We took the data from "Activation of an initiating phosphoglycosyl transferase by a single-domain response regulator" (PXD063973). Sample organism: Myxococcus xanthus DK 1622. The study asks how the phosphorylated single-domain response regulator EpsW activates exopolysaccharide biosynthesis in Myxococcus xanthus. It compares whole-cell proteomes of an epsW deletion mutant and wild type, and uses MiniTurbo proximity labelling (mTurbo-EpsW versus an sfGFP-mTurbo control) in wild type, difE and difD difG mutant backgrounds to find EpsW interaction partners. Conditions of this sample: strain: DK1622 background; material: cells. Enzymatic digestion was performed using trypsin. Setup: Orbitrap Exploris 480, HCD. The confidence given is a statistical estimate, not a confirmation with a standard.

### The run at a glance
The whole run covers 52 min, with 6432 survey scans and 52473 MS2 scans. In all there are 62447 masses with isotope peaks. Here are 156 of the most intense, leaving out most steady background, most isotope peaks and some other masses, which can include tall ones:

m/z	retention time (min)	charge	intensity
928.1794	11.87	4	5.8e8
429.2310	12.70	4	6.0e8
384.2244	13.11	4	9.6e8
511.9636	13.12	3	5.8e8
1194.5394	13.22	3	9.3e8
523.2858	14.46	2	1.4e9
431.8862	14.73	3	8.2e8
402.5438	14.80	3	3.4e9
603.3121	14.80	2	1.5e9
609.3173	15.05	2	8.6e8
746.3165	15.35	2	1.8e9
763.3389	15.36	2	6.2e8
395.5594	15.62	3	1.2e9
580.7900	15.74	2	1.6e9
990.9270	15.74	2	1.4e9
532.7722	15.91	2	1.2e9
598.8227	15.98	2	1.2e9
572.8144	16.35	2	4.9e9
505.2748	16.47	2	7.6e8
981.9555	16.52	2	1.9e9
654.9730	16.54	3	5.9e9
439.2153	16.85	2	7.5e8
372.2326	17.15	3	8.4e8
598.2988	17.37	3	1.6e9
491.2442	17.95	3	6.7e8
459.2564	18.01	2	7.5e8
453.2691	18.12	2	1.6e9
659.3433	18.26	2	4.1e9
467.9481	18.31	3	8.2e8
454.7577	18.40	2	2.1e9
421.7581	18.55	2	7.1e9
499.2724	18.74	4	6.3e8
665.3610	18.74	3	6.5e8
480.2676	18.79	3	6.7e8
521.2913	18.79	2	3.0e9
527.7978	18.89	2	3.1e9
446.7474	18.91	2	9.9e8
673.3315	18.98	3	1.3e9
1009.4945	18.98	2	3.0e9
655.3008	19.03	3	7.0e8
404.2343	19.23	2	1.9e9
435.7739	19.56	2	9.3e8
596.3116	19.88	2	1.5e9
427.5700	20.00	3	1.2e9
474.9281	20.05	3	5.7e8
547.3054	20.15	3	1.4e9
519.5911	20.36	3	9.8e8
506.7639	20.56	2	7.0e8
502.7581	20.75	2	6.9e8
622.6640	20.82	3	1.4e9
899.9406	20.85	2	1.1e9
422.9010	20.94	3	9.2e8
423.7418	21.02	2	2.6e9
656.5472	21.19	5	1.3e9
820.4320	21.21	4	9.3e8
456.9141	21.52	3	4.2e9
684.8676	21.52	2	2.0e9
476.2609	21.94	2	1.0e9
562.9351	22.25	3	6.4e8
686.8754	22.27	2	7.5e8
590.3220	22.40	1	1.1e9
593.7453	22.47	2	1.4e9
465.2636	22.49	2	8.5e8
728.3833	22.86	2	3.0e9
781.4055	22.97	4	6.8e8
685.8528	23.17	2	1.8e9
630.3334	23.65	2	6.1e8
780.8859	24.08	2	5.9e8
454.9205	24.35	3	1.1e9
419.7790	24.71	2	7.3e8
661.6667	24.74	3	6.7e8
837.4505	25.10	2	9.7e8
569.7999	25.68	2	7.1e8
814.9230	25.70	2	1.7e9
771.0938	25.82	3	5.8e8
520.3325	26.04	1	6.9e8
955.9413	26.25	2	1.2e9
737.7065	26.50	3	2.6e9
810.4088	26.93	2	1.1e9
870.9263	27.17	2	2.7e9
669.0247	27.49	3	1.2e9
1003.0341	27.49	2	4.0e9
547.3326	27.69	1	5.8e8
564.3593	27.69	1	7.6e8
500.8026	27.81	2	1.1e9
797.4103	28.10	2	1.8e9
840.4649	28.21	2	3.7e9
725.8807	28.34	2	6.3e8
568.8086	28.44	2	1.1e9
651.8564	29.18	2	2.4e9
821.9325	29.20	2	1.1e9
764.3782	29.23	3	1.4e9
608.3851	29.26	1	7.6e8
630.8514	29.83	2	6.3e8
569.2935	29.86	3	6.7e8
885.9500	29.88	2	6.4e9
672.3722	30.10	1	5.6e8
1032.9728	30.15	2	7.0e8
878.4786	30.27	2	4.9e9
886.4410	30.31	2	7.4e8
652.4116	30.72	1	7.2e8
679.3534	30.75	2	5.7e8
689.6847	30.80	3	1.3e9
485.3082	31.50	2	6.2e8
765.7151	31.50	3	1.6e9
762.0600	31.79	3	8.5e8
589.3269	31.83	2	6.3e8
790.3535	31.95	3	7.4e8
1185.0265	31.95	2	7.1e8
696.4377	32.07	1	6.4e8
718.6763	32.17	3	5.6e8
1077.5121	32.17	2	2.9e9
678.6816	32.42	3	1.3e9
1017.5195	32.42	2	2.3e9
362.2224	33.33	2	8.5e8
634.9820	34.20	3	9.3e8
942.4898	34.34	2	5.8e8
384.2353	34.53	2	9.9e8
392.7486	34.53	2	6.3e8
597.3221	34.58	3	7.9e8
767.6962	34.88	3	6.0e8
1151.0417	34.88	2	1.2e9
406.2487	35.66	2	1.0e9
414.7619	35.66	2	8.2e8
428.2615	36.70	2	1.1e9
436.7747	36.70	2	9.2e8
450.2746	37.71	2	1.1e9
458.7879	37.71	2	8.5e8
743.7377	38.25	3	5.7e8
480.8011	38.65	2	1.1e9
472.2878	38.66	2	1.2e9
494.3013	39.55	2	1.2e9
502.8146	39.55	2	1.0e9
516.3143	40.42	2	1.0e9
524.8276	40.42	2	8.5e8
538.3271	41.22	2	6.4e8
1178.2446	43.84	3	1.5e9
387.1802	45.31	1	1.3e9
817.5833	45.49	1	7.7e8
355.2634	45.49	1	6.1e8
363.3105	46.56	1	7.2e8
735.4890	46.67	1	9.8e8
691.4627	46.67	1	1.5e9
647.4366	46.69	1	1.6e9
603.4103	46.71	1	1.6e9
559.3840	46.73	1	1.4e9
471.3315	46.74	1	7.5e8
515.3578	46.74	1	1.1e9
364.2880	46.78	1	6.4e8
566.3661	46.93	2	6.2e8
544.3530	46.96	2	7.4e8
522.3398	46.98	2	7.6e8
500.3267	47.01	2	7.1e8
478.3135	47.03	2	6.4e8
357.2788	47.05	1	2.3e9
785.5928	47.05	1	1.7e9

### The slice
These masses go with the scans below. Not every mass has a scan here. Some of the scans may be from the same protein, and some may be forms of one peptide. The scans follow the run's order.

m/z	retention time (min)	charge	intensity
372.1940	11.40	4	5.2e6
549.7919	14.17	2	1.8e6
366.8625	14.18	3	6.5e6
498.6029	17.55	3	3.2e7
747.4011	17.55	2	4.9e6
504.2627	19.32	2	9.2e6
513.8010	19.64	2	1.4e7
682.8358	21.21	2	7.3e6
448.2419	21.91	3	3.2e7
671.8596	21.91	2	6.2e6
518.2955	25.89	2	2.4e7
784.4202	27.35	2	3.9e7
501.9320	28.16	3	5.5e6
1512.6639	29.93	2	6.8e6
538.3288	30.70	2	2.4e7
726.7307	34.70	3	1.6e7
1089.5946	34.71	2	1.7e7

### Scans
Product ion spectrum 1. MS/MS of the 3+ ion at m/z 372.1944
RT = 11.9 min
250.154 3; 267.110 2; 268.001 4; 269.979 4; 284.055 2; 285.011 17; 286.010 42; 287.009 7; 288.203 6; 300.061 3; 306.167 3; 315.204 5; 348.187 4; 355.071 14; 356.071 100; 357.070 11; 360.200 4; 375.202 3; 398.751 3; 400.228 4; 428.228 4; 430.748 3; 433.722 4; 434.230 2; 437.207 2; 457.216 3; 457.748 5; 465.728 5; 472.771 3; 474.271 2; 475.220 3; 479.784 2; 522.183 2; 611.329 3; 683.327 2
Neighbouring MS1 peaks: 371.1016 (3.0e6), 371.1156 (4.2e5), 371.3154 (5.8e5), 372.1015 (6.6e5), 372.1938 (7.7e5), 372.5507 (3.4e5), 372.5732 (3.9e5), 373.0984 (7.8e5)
Interpreted peaks: 288.20 [y2 +LR]; 474.27 [y4 +GE]; 611.33 [y5 +H]; 306.17 [y5(2+)]; 465.73 [y8(2+) +M(ox)AT]; 457.22 [y8-17(2+)]
Proposed peptide: ALM(ox)ATHGELR, fairly confident

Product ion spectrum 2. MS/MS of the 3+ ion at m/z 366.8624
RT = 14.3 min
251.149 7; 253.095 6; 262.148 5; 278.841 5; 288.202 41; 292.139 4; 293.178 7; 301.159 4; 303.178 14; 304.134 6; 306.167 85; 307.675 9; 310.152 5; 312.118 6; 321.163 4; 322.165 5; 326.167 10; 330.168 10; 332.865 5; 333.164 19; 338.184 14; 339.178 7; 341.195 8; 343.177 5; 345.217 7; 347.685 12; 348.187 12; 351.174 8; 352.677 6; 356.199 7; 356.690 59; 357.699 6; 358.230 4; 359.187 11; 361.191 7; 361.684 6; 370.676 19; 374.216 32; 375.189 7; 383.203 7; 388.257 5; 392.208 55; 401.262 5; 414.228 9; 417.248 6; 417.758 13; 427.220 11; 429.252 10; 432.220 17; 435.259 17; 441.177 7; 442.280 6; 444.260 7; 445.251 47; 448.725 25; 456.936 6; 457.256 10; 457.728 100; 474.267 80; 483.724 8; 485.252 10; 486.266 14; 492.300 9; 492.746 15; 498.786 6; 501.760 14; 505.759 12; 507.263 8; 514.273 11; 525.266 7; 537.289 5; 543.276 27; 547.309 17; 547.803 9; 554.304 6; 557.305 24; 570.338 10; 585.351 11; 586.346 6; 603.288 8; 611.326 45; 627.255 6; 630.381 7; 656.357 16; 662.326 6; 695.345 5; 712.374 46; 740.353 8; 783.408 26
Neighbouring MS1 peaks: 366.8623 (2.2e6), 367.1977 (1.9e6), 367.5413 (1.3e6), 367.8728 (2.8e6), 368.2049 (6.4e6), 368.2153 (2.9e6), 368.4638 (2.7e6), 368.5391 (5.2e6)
Compared with scan 1, this peptide measures about 16.00 Da lighter. The peaks in common include scan 1's y2, y4, y5 and y5(2+). Shifted by that mass, divided by the ion's charge: scan 1's y8(2+) to 457.73.
Interpreted peaks: 288.20 [y2 +LR]; 417.25 [y3 +E]; 474.27 [y4 +G]; 611.33 [y5 +H]; 306.17 [y5(2+)]; 712.37 [y6 +T]; 356.69 [y6(2+)]; 783.41 [y7 +A]; 392.21 [y7(2+)]; 457.73 [y8(2+) +M]; 514.27 [y9(2+) +L]; 695.35 [y6-17]; 347.69 [y6-18(2+)]; 383.20 [y7-18(2+)]; 448.73 [y8-18(2+)]; 505.76 [y9-17(2+)]; 361.19 [p-17(3+)]; 292.14 [int. ATH-18]; 304.13 [int. MAT]; 310.15 [int. ATH]
Proposed peptide: ALMATHGELR, confident
Another precursor seems to contribute: KLGDELAQAR, charge 3, m/z 367.54; its peaks: 374.22 [y3]; 445.25 [y4]; 543.28 [b5]; 656.36 [b6]

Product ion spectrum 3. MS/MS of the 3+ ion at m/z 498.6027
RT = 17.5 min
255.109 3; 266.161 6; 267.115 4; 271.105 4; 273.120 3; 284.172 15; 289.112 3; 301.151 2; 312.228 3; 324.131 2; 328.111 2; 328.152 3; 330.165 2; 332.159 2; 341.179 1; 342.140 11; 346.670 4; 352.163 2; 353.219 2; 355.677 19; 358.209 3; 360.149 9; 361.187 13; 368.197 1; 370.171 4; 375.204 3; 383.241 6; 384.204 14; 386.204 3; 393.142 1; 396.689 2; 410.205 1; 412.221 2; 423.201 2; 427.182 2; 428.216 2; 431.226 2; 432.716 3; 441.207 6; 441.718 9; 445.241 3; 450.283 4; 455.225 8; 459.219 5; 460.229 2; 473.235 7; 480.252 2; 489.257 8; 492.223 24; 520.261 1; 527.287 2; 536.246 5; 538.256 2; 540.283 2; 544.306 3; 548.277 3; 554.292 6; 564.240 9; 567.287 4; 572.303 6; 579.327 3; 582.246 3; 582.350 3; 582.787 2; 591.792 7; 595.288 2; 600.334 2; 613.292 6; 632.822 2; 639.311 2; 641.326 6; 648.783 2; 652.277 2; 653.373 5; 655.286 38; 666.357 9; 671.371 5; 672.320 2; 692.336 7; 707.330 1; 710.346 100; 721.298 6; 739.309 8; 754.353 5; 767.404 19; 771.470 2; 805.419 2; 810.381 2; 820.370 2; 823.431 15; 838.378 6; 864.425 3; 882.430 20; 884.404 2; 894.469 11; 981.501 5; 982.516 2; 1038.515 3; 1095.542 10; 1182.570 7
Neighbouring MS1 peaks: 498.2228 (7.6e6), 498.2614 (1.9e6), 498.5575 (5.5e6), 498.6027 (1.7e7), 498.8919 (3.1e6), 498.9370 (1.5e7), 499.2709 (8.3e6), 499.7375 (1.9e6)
Interpreted peaks: 284.17 [y2 +HK]; 383.24 [y3 +V]; 613.29 [y5 +DD]; 710.35 [y6 +P]; 355.68 [y6(2+)]; 823.43 [y7 +L]; 412.22 [y7(2+)]; 894.47 [y8 +A]; 981.50 [y9 +S]; 1038.52 [y10 +G]; 1095.54 [y11 +G]; 548.28 [y11(2+)]; 1182.57 [y12 +S]; 591.79 [y12(2+)]; 641.33 [y13(2+) +V]; 312.23 [b3 +VIV]; 600.33 [b7]; 671.37 [b8 +A]; 266.16 [y2-18]; 480.25 [y4-18]; 595.29 [y5-18]; 692.34 [y6-18]; 346.67 [y6-18(2+)]; 805.42 [y7-18]; 582.79 [y12-18(2+)]; 273.12 [int. GGSA]; 289.11 [int. SGGS]; 301.15 [int. VSGG]; 352.16 [int. DVH]; 427.18 [int. PDDV]; 564.24 [int. PDDVH]
Proposed peptide: VIVSGGSALPDDVHK, confident
Another precursor seems to contribute: MKDGGYSVYMEGR, charge 3, m/z 498.22; its peaks: 492.22 [y4]; 652.28 [b6]; 655.29 [y5]; 739.31 [b7]; 754.35 [y6]; 838.38 [b8]

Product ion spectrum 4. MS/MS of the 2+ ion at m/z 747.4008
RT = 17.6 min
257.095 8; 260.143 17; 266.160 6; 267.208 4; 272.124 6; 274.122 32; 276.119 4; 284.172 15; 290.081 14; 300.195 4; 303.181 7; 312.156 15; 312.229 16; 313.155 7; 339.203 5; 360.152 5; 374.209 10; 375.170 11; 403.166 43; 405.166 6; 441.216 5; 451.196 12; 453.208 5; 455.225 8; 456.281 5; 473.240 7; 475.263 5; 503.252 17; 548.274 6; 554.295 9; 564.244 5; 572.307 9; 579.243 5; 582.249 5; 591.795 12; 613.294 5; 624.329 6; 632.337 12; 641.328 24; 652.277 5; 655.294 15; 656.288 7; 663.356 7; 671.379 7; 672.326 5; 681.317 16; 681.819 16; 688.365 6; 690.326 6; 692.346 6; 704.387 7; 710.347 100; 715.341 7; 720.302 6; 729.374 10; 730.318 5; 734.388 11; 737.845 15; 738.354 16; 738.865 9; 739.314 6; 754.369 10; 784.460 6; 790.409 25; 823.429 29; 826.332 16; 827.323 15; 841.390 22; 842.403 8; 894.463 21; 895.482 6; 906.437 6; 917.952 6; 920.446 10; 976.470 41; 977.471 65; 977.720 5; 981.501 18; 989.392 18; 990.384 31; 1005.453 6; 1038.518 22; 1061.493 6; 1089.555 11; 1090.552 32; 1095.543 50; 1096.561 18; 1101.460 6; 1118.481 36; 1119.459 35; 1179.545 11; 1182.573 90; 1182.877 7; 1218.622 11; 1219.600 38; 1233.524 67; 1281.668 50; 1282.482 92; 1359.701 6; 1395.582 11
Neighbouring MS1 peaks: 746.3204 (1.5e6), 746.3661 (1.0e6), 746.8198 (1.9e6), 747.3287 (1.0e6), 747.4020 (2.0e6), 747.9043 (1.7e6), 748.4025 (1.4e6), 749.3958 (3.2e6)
Same neutral mass as scan 3, in a different charge state and at about the same time. The peaks in common include that scan's y8, y9, y10, y11, y11(2+), y12, y12(2+) and y13(2+).
Interpreted peaks: 284.17 [y2 +HK]; 613.29 [y5 +DDV]; 710.35 [y6 +P]; 823.43 [y7 +L]; 894.46 [y8 +A]; 981.50 [y9 +S]; 1038.52 [y10 +G]; 1095.54 [y11 +G]; 548.27 [y11(2+)]; 1182.57 [y12 +S]; 591.80 [y12(2+)]; 641.33 [y13(2+) +V]; 312.23 [b3 +VIV]; 456.28 [b5 +SG]; 671.38 [b8 +GSA]; 784.46 [b9 +L]; 266.16 [y2-18]; 692.35 [y6-18]; 300.20 [int. IVS]; 564.24 [int. PDDVH]
Proposed peptide: VIVSGGSALPDDVHK, confident
Another precursor seems to contribute: LC(cam)EIGEGTSEIQR, charge 2, m/z 746.36; its peaks: 274.12 [b2]; 403.17 [b3]; 632.34 [y5]; 790.41 [y7]; 976.47 [y9]; 1089.56 [y10]

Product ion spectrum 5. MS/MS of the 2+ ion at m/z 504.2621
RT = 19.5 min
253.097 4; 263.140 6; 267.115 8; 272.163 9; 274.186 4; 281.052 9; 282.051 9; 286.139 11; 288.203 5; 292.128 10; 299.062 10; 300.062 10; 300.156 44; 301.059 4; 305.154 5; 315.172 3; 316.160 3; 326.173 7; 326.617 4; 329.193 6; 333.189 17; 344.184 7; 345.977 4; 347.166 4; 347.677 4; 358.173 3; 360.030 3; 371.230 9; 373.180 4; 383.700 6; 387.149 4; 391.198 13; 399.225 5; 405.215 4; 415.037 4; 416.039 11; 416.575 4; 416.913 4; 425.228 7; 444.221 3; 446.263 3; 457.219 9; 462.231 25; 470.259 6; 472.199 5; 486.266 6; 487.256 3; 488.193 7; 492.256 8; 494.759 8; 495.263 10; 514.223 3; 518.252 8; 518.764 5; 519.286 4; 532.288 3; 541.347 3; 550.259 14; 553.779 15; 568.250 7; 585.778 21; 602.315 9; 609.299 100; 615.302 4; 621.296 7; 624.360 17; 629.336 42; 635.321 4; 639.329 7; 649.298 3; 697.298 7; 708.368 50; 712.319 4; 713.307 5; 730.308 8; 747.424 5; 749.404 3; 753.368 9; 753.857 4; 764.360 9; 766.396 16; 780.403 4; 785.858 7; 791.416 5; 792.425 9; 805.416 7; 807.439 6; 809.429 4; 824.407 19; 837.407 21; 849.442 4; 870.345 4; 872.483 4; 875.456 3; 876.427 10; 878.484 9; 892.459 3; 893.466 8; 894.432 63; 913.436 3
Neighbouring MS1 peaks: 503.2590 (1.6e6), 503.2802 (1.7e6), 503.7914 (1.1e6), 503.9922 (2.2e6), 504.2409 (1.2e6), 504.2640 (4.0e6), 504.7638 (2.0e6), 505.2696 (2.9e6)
Interpreted peaks: 333.19 [y3 +TGR]; 462.23 [y4 +E]; 609.30 [y5 +F]; 305.15 [y5(2+)]; 708.37 [y6 +V]; 837.41 [y7 +E]; 894.43 [y8 +G]; 300.16 [b3 +LGE]; 399.23 [b4 +V]; 316.16 [y3-17]; 444.22 [y4-18]; 876.43 [y8-18]; 272.16 [a3]; 371.23 [a4]; 286.14 [int. GEV]
Proposed peptide: LGEVFETGR, confident

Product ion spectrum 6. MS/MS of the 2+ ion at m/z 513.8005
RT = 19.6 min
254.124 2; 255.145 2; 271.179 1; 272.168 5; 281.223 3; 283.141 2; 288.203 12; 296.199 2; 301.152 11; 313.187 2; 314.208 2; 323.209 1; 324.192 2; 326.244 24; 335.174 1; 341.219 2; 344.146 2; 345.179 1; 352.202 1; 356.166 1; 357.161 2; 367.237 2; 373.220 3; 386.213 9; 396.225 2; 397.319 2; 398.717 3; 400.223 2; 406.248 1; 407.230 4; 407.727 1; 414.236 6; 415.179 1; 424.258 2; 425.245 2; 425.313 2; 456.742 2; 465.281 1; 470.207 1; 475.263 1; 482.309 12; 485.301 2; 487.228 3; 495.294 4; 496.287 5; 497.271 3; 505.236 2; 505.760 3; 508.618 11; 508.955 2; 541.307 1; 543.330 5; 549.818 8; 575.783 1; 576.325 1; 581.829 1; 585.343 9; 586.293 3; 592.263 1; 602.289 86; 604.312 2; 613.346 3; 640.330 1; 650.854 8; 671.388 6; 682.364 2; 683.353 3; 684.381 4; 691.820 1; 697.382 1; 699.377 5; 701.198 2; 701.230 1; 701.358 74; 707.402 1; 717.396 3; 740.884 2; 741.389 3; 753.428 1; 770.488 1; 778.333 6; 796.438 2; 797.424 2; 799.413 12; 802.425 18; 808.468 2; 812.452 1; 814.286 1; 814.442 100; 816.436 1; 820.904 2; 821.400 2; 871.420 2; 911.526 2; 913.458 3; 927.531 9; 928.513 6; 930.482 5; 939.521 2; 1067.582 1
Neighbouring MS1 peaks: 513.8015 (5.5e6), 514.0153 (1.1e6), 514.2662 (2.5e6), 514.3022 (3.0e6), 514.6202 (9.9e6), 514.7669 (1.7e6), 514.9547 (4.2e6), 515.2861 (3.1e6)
Interpreted peaks: 272.17 [y2 +RP]; 386.21 [y3 +N]; 602.29 [y5 +SE]; 701.36 [y6 +V]; 814.44 [y7 +L]; 407.73 [y7(2+)]; 927.53 [y8 +L]; 326.24 [b3 +VLL]; 425.31 [b4 +V]; 911.53 [b8]; 255.15 [y2-17]; 683.35 [y6-18]; 796.44 [y7-18]; 797.42 [y7-17]; 398.72 [y7-18(2+)]; 397.32 [a4]; 487.23 [int. SENR]
Proposed peptide: VLLVSENRP, confident

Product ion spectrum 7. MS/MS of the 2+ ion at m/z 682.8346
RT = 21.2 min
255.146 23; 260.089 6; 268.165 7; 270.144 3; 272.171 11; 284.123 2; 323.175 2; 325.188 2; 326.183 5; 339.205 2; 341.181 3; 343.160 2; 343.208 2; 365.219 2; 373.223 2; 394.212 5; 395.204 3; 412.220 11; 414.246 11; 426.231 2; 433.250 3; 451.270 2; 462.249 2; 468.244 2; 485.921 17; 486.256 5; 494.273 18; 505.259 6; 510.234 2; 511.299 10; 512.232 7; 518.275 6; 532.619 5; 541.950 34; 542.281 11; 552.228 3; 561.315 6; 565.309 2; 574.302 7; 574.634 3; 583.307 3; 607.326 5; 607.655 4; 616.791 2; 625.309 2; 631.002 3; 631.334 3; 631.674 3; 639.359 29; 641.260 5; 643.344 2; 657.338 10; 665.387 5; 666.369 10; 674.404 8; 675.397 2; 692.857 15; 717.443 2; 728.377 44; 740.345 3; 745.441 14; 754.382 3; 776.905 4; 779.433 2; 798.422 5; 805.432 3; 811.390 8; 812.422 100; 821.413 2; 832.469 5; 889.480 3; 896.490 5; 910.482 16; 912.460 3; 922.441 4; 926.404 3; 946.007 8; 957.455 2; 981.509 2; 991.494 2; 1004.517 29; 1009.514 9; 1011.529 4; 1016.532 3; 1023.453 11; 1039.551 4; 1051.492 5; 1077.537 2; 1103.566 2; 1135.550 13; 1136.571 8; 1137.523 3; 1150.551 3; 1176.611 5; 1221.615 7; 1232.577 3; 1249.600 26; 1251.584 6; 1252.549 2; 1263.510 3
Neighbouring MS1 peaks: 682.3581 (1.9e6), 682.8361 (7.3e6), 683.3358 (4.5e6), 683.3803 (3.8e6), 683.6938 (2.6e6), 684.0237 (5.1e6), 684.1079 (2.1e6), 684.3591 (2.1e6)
Interpreted peaks: 433.25 [b3 +RIY]; 561.32 [b4 +Q]; 674.40 [b5 +L]; 745.44 [b6 +A]; 373.22 [b6(2+)]; 832.47 [b7 +S]; 889.48 [b8 +G]; 1004.52 [b9 +D]; 1135.55 [b10 +M]; 1249.60 [b11 +N]; 625.31 [b11(2+)]; 1232.58 [b11-17]; 616.79 [b11-17(2+)]; 717.44 [a6]
Proposed peptide: RIYQLASGDMNP, confident

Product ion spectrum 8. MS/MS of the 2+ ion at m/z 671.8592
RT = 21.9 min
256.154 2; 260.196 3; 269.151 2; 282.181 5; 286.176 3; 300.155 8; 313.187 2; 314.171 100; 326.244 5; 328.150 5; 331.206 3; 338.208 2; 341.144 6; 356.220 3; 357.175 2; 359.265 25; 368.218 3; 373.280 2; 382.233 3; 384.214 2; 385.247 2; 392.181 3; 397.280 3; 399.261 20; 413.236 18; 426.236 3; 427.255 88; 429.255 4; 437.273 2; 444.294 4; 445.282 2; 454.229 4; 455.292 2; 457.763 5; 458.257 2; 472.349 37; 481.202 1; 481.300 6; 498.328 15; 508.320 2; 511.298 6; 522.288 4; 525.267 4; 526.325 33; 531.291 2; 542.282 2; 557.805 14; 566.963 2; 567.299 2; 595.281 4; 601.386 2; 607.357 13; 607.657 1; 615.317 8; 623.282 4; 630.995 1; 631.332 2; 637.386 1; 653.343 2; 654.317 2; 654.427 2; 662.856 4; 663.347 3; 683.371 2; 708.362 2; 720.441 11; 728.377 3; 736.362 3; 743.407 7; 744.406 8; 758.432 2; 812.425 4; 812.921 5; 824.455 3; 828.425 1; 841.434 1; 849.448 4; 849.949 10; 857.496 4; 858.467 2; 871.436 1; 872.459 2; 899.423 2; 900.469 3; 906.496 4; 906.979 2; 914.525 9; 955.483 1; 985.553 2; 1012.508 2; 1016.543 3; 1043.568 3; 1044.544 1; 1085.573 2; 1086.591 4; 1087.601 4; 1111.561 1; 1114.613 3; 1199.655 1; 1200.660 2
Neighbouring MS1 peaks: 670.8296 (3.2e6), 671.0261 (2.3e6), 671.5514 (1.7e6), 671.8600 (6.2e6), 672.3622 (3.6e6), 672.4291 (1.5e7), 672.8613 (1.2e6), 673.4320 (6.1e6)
Interpreted peaks: 331.21 [y3 +VGR]; 444.29 [y4 +L]; 607.36 [y5 +Y]; 720.44 [y6 +L]; 857.50 [y7 +H]; 429.26 [y7(2+)]; 914.53 [y8 +G]; 457.76 [y8(2+)]; 1043.57 [y9 +E]; 522.29 [y9(2+)]; 1114.61 [y10 +A]; 557.81 [y10(2+)]; 615.32 [y11(2+) +D]; 300.16 [b3 +LDA]; 623.28 [b6 +EGH]; 736.36 [b7 +L]; 899.42 [b8 +Y]; 1012.51 [b9 +L]; 1111.56 [b10 +V]; 595.28 [a6]; 871.44 [a8]; 662.86 [p-18(2+)]; 663.35 [p-17(2+)]
Proposed peptide: LDAEGHLYLVGR, confident

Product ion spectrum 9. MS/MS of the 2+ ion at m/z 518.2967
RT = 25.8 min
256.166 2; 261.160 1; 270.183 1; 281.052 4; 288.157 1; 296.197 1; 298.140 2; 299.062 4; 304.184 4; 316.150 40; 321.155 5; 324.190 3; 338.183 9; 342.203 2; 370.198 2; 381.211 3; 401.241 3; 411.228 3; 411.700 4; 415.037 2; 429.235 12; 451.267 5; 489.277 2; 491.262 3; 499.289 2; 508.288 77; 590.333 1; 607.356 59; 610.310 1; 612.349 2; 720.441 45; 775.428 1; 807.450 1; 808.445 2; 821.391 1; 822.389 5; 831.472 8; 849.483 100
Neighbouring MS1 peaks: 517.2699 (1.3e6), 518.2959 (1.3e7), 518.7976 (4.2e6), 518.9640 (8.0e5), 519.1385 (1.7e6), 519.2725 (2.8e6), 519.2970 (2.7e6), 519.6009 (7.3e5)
Interpreted peaks: 338.18 [y2 +YR]; 451.27 [y3 +L]; 508.29 [y4 +G]; 607.36 [y5 +V]; 304.18 [y5(2+)]; 720.44 [y6 +L]; 849.48 [y7 +E]; 316.15 [b3 +SVE]; 429.24 [b4 +L]; 321.16 [y2-17]; 491.26 [y4-17]; 590.33 [y5-17]; 831.47 [y7-18]; 298.14 [b3-18]; 411.23 [b4-18]; 288.16 [a3]; 401.24 [a4]; 270.18 [int. LVG]; 324.19 [int. VEL-18]; 342.20 [int. VEL]
Proposed peptide: SVELVGLYR, confident

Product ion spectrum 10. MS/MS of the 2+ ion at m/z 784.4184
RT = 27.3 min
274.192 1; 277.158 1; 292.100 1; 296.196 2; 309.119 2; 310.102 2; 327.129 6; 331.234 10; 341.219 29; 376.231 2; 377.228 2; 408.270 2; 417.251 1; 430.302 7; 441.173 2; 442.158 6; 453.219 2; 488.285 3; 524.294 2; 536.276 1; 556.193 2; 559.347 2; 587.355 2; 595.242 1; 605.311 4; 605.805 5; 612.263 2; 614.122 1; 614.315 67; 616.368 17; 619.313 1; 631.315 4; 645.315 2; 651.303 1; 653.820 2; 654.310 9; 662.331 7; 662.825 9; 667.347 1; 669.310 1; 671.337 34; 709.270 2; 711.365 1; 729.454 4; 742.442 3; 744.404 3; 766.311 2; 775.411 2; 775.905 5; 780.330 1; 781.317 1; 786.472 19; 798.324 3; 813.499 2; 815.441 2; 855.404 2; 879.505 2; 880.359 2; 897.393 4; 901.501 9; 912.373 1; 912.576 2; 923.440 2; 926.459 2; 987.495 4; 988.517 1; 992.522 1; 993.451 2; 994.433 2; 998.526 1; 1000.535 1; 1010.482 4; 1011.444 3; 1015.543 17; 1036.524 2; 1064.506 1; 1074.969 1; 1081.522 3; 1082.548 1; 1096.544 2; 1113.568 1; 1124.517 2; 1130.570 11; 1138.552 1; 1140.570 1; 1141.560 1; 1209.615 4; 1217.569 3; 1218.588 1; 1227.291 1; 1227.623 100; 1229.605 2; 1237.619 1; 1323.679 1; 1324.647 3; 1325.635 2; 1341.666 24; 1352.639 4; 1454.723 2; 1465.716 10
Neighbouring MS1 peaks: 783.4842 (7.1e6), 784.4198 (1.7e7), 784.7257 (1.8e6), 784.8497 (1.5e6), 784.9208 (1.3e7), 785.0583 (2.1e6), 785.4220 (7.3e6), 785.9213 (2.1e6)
Interpreted peaks: 331.23 [y3 +LAK]; 430.30 [y4 +V]; 559.35 [y5 +E]; 616.37 [y6 +G]; 729.45 [y7 +L]; 786.47 [y8 +G]; 901.50 [y9 +D]; 1015.54 [y10 +N]; 1130.57 [y11 +D]; 1227.62 [y12 +P]; 614.32 [y12(2+)]; 1341.67 [y13 +N]; 671.34 [y13(2+)]; 341.22 [b3 +ILN]; 667.35 [b6 +PDN]; 1209.62 [y12-18]; 605.31 [y12-18(2+)]; 605.81 [y12-17(2+)]; 1324.65 [y13-17]; 662.33 [y13-18(2+)]; 662.83 [y13-17(2+)]; 536.28 [b5-17]; 775.41 [p-18(2+)]; 775.91 [p-17(2+)]; 327.13 [int. NPD]; 441.17 [int. NPDN]; 442.16 [int. PDND]; 612.26 [int. PDNDGL]
Proposed peptide: ILNPDNDGLGEVLAK, confident

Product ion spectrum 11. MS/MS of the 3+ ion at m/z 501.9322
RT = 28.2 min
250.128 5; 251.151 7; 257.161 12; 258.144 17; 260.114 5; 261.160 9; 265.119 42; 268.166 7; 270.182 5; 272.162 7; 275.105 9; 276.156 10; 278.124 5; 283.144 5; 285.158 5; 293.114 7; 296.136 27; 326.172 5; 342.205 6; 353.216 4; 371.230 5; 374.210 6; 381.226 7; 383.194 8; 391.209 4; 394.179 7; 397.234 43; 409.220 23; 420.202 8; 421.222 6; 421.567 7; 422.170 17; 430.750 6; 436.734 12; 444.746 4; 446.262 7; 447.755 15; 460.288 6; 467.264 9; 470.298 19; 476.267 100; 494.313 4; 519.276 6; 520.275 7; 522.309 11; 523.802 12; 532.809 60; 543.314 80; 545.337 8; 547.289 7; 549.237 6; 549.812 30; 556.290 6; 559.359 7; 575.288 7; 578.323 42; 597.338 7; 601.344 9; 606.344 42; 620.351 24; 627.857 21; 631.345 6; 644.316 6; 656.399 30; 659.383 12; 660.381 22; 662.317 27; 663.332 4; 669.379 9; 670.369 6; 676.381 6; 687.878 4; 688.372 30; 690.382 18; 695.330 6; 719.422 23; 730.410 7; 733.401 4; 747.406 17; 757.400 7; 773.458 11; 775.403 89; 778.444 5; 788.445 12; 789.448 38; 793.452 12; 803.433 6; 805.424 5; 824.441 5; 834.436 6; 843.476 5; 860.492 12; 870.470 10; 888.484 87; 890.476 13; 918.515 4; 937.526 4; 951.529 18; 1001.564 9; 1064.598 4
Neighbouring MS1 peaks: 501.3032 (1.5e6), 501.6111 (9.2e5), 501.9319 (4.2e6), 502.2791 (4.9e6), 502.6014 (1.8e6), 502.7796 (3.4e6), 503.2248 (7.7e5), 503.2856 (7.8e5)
Interpreted peaks: 276.16 [y2 +EK]; 446.26 [y4 +GL]; 543.31 [y5 +P]; 272.16 [y5(2+)]; 656.40 [y6 +L]; 793.45 [y7 +H]; 397.23 [y7(2+)]; 447.76 [y8(2+) +T]; 951.53 [y9 +G]; 476.27 [y9(2+)]; 532.81 [y10(2+) +L]; 606.34 [y11(2+) +F]; 687.88 [y12(2+) +Y]; 293.11 [b2 +EY]; 258.14 [y2-18]; 371.23 [y3-18]; 467.26 [y9-18(2+)]; 523.80 [y10-18(2+)]; 597.34 [y11-18(2+)]; 275.11 [b2-18]; 422.17 [b3-18]; 265.12 [a2]; 268.17 [int. LPG]; 278.12 [int. GTH-18]; 296.14 [int. GTH]; 409.22 [int. LGTH]
Proposed peptide: EYFLGTHLPGLEK, confident

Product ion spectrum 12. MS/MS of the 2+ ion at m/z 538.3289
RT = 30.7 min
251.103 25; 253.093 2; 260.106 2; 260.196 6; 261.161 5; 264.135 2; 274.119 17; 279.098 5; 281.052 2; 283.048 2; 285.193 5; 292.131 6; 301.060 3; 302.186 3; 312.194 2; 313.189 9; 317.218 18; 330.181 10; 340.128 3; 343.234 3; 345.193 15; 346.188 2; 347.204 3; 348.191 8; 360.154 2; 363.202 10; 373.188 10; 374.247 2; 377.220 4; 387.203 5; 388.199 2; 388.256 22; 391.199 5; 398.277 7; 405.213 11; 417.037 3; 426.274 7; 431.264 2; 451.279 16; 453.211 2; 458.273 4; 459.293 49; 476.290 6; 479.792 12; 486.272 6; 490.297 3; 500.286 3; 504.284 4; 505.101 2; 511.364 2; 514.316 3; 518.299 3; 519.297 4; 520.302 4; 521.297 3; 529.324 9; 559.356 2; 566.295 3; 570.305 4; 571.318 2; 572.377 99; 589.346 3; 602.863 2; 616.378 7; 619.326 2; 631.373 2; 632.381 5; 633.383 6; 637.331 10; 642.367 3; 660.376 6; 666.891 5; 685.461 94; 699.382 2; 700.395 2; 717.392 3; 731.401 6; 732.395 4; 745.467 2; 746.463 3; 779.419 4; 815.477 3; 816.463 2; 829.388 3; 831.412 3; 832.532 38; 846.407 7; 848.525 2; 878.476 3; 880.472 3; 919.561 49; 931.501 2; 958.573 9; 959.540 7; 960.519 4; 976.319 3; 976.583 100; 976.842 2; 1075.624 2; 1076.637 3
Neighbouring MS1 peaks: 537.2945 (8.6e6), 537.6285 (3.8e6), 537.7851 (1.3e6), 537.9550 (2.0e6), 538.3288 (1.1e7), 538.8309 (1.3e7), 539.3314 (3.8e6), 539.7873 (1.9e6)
Interpreted peaks: 260.20 [y2 +IK]; 317.22 [y3 +G]; 388.26 [y4 +A]; 459.29 [y5 +A]; 572.38 [y6 +L]; 685.46 [y7 +L]; 343.23 [y7(2+)]; 832.53 [y8 +F]; 919.56 [y9 +S]; 976.58 [y10 +G]; 391.20 [b4]; 504.28 [b5 +L]; 816.46 [b9]; 451.28 [y9-18(2+)]; 958.57 [y10-18]; 479.79 [y10-18(2+)]; 373.19 [b4-18]; 486.27 [b5-18]; 363.20 [a4]; 476.29 [a5]; 529.32 [p-18(2+)]; 261.16 [int. FL]; 274.12 [int. GSF-18]; 292.13 [int. GSF]; 313.19 [int. LAAG]; 330.18 [int. SFL-18]; 348.19 [int. SFL]; 405.21 [int. GSFL]
Proposed peptide: VGSFLLAAGIK, confident
Another precursor seems to contribute: DHSIIAPFDGVITAR, charge 3, m/z 537.95; its peaks: 253.09 [b2]; 340.13 [b3]; 347.20 [y3]; 453.21 [b4]; 559.36 [y5]; 566.30 [b5]; 616.38 [y6]; 637.33 [b6]; 731.40 [y7]; 878.48 [y8]

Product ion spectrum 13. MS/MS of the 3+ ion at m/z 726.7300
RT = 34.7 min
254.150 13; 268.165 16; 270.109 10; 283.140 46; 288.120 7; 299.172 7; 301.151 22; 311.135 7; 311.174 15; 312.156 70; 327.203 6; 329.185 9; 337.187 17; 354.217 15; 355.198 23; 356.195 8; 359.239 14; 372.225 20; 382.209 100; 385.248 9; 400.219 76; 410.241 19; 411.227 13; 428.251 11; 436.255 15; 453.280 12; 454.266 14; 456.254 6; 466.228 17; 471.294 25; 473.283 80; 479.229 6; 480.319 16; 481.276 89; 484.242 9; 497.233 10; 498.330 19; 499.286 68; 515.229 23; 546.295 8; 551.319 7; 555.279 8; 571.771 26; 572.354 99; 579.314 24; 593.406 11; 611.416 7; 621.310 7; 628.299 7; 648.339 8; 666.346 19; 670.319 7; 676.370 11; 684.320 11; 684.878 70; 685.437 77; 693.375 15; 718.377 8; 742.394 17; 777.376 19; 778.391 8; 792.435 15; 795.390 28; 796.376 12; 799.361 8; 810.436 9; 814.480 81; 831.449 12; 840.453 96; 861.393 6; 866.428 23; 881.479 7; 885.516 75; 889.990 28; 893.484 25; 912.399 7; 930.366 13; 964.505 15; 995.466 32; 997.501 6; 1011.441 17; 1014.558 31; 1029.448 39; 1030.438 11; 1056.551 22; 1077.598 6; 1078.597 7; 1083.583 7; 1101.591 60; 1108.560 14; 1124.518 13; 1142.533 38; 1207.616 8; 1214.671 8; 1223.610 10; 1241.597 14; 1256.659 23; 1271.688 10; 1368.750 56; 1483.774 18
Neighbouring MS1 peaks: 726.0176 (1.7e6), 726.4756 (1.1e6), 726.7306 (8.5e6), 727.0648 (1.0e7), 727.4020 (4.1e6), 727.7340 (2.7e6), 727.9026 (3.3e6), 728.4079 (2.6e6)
Interpreted peaks: 359.24 [y3 +IAR]; 473.28 [y4 +N]; 572.35 [y5 +V]; 685.44 [y6 +L]; 814.48 [y7 +E]; 885.52 [y8 +A]; 1014.56 [y9 +E]; 1101.59 [y10 +S]; 1214.67 [y11 +L]; 1271.69 [y12 +G]; 1368.75 [y13 +P]; 684.88 [y13(2+)]; 1483.77 [y14 +D]; 742.39 [y14(2+)]; 840.45 [y16(2+) +PV]; 889.99 [y17(2+) +V]; 301.15 [b4]; 400.22 [b5 +V]; 499.29 [b6 +V]; 810.44 [b9 +PVD]; 964.51 [b11 +PG]; 1077.60 [b12 +L]; 456.25 [y4-17]; 1083.58 [y10-18]; 676.37 [y13-17(2+)]; 831.45 [y16-18(2+)]; 881.48 [y17-17(2+)]; 283.14 [b4-18]; 382.21 [b5-18]; 481.28 [b6-18]; 792.44 [b9-18]; 372.23 [a5]; 471.29 [a6]; 268.17 [int. PGL]; 270.11 [int. DPG]; 288.12 [int. SEA]; 299.17 [int. NIA]; 312.16 [int. PVD]; 327.20 [int. LVN]; 329.19 [int. GATV]; 355.20 [int. PGLS]; 411.23 [int. VPVD]; 466.23 [int. PVDPG]; 484.24 [int. PGLSE]; 555.28 [int. PGLSEA]; 579.31 [int. PVDPGL]; 1078.60 [b12 M+1]
Proposed peptide: AGATVVPVDPGLSEAELVNIAR, confident

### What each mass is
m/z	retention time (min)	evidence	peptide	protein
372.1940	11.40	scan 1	ALM(ox)ATHGELR	Long-chain-fatty-acid CoA ligase (Q1DC43)
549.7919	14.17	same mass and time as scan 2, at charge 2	ALMATHGELR	Long-chain-fatty-acid CoA ligase (Q1DC43)
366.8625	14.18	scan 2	ALMATHGELR	Long-chain-fatty-acid CoA ligase (Q1DC43)
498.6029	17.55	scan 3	VIVSGGSALPDDVHK	Long-chain-fatty-acid CoA ligase (Q1DC43)
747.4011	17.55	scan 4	VIVSGGSALPDDVHK	Long-chain-fatty-acid CoA ligase (Q1DC43)
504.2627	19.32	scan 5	LGEVFETGR	Long-chain-fatty-acid CoA ligase (Q1DC43)
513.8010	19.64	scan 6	VLLVSENRP	Long-chain-fatty-acid CoA ligase (Q1DC43)
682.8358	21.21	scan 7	RIYQLASGDMNP	Long-chain-fatty-acid CoA ligase (Q1DC43)
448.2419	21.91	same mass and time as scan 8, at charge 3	LDAEGHLYLVGR	Long-chain-fatty-acid CoA ligase (Q1DC43)
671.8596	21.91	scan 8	LDAEGHLYLVGR	Long-chain-fatty-acid CoA ligase (Q1DC43)
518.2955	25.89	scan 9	SVELVGLYR	Long-chain-fatty-acid CoA ligase (Q1DC43)
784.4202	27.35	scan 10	ILNPDNDGLGEVLAK	Long-chain-fatty-acid CoA ligase (Q1DC43)
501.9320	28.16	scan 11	EYFLGTHLPGLEK	Long-chain-fatty-acid CoA ligase (Q1DC43)
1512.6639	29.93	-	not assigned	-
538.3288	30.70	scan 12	VGSFLLAAGIK	Long-chain-fatty-acid CoA ligase (Q1DC43)
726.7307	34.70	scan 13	AGATVVPVDPGLSEAELVNIAR	Long-chain-fatty-acid CoA ligase (Q1DC43)
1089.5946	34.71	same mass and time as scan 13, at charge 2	AGATVVPVDPGLSEAELVNIAR	Long-chain-fatty-acid CoA ligase (Q1DC43)

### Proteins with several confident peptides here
- Scans 1, 2, 3, 4, 5, 6, 7, 8, 9, 10, 11, 12 and 13: 11 peptides of Long-chain-fatty-acid CoA ligase (MXAN_1528, Q1DC43). These scans cover residues 372-383, 389-397, 529-541, 603-613, 618-626, 638-659, 797-805, 840-849, 874-888, 935-949 and 981-992 of its 1470 residues.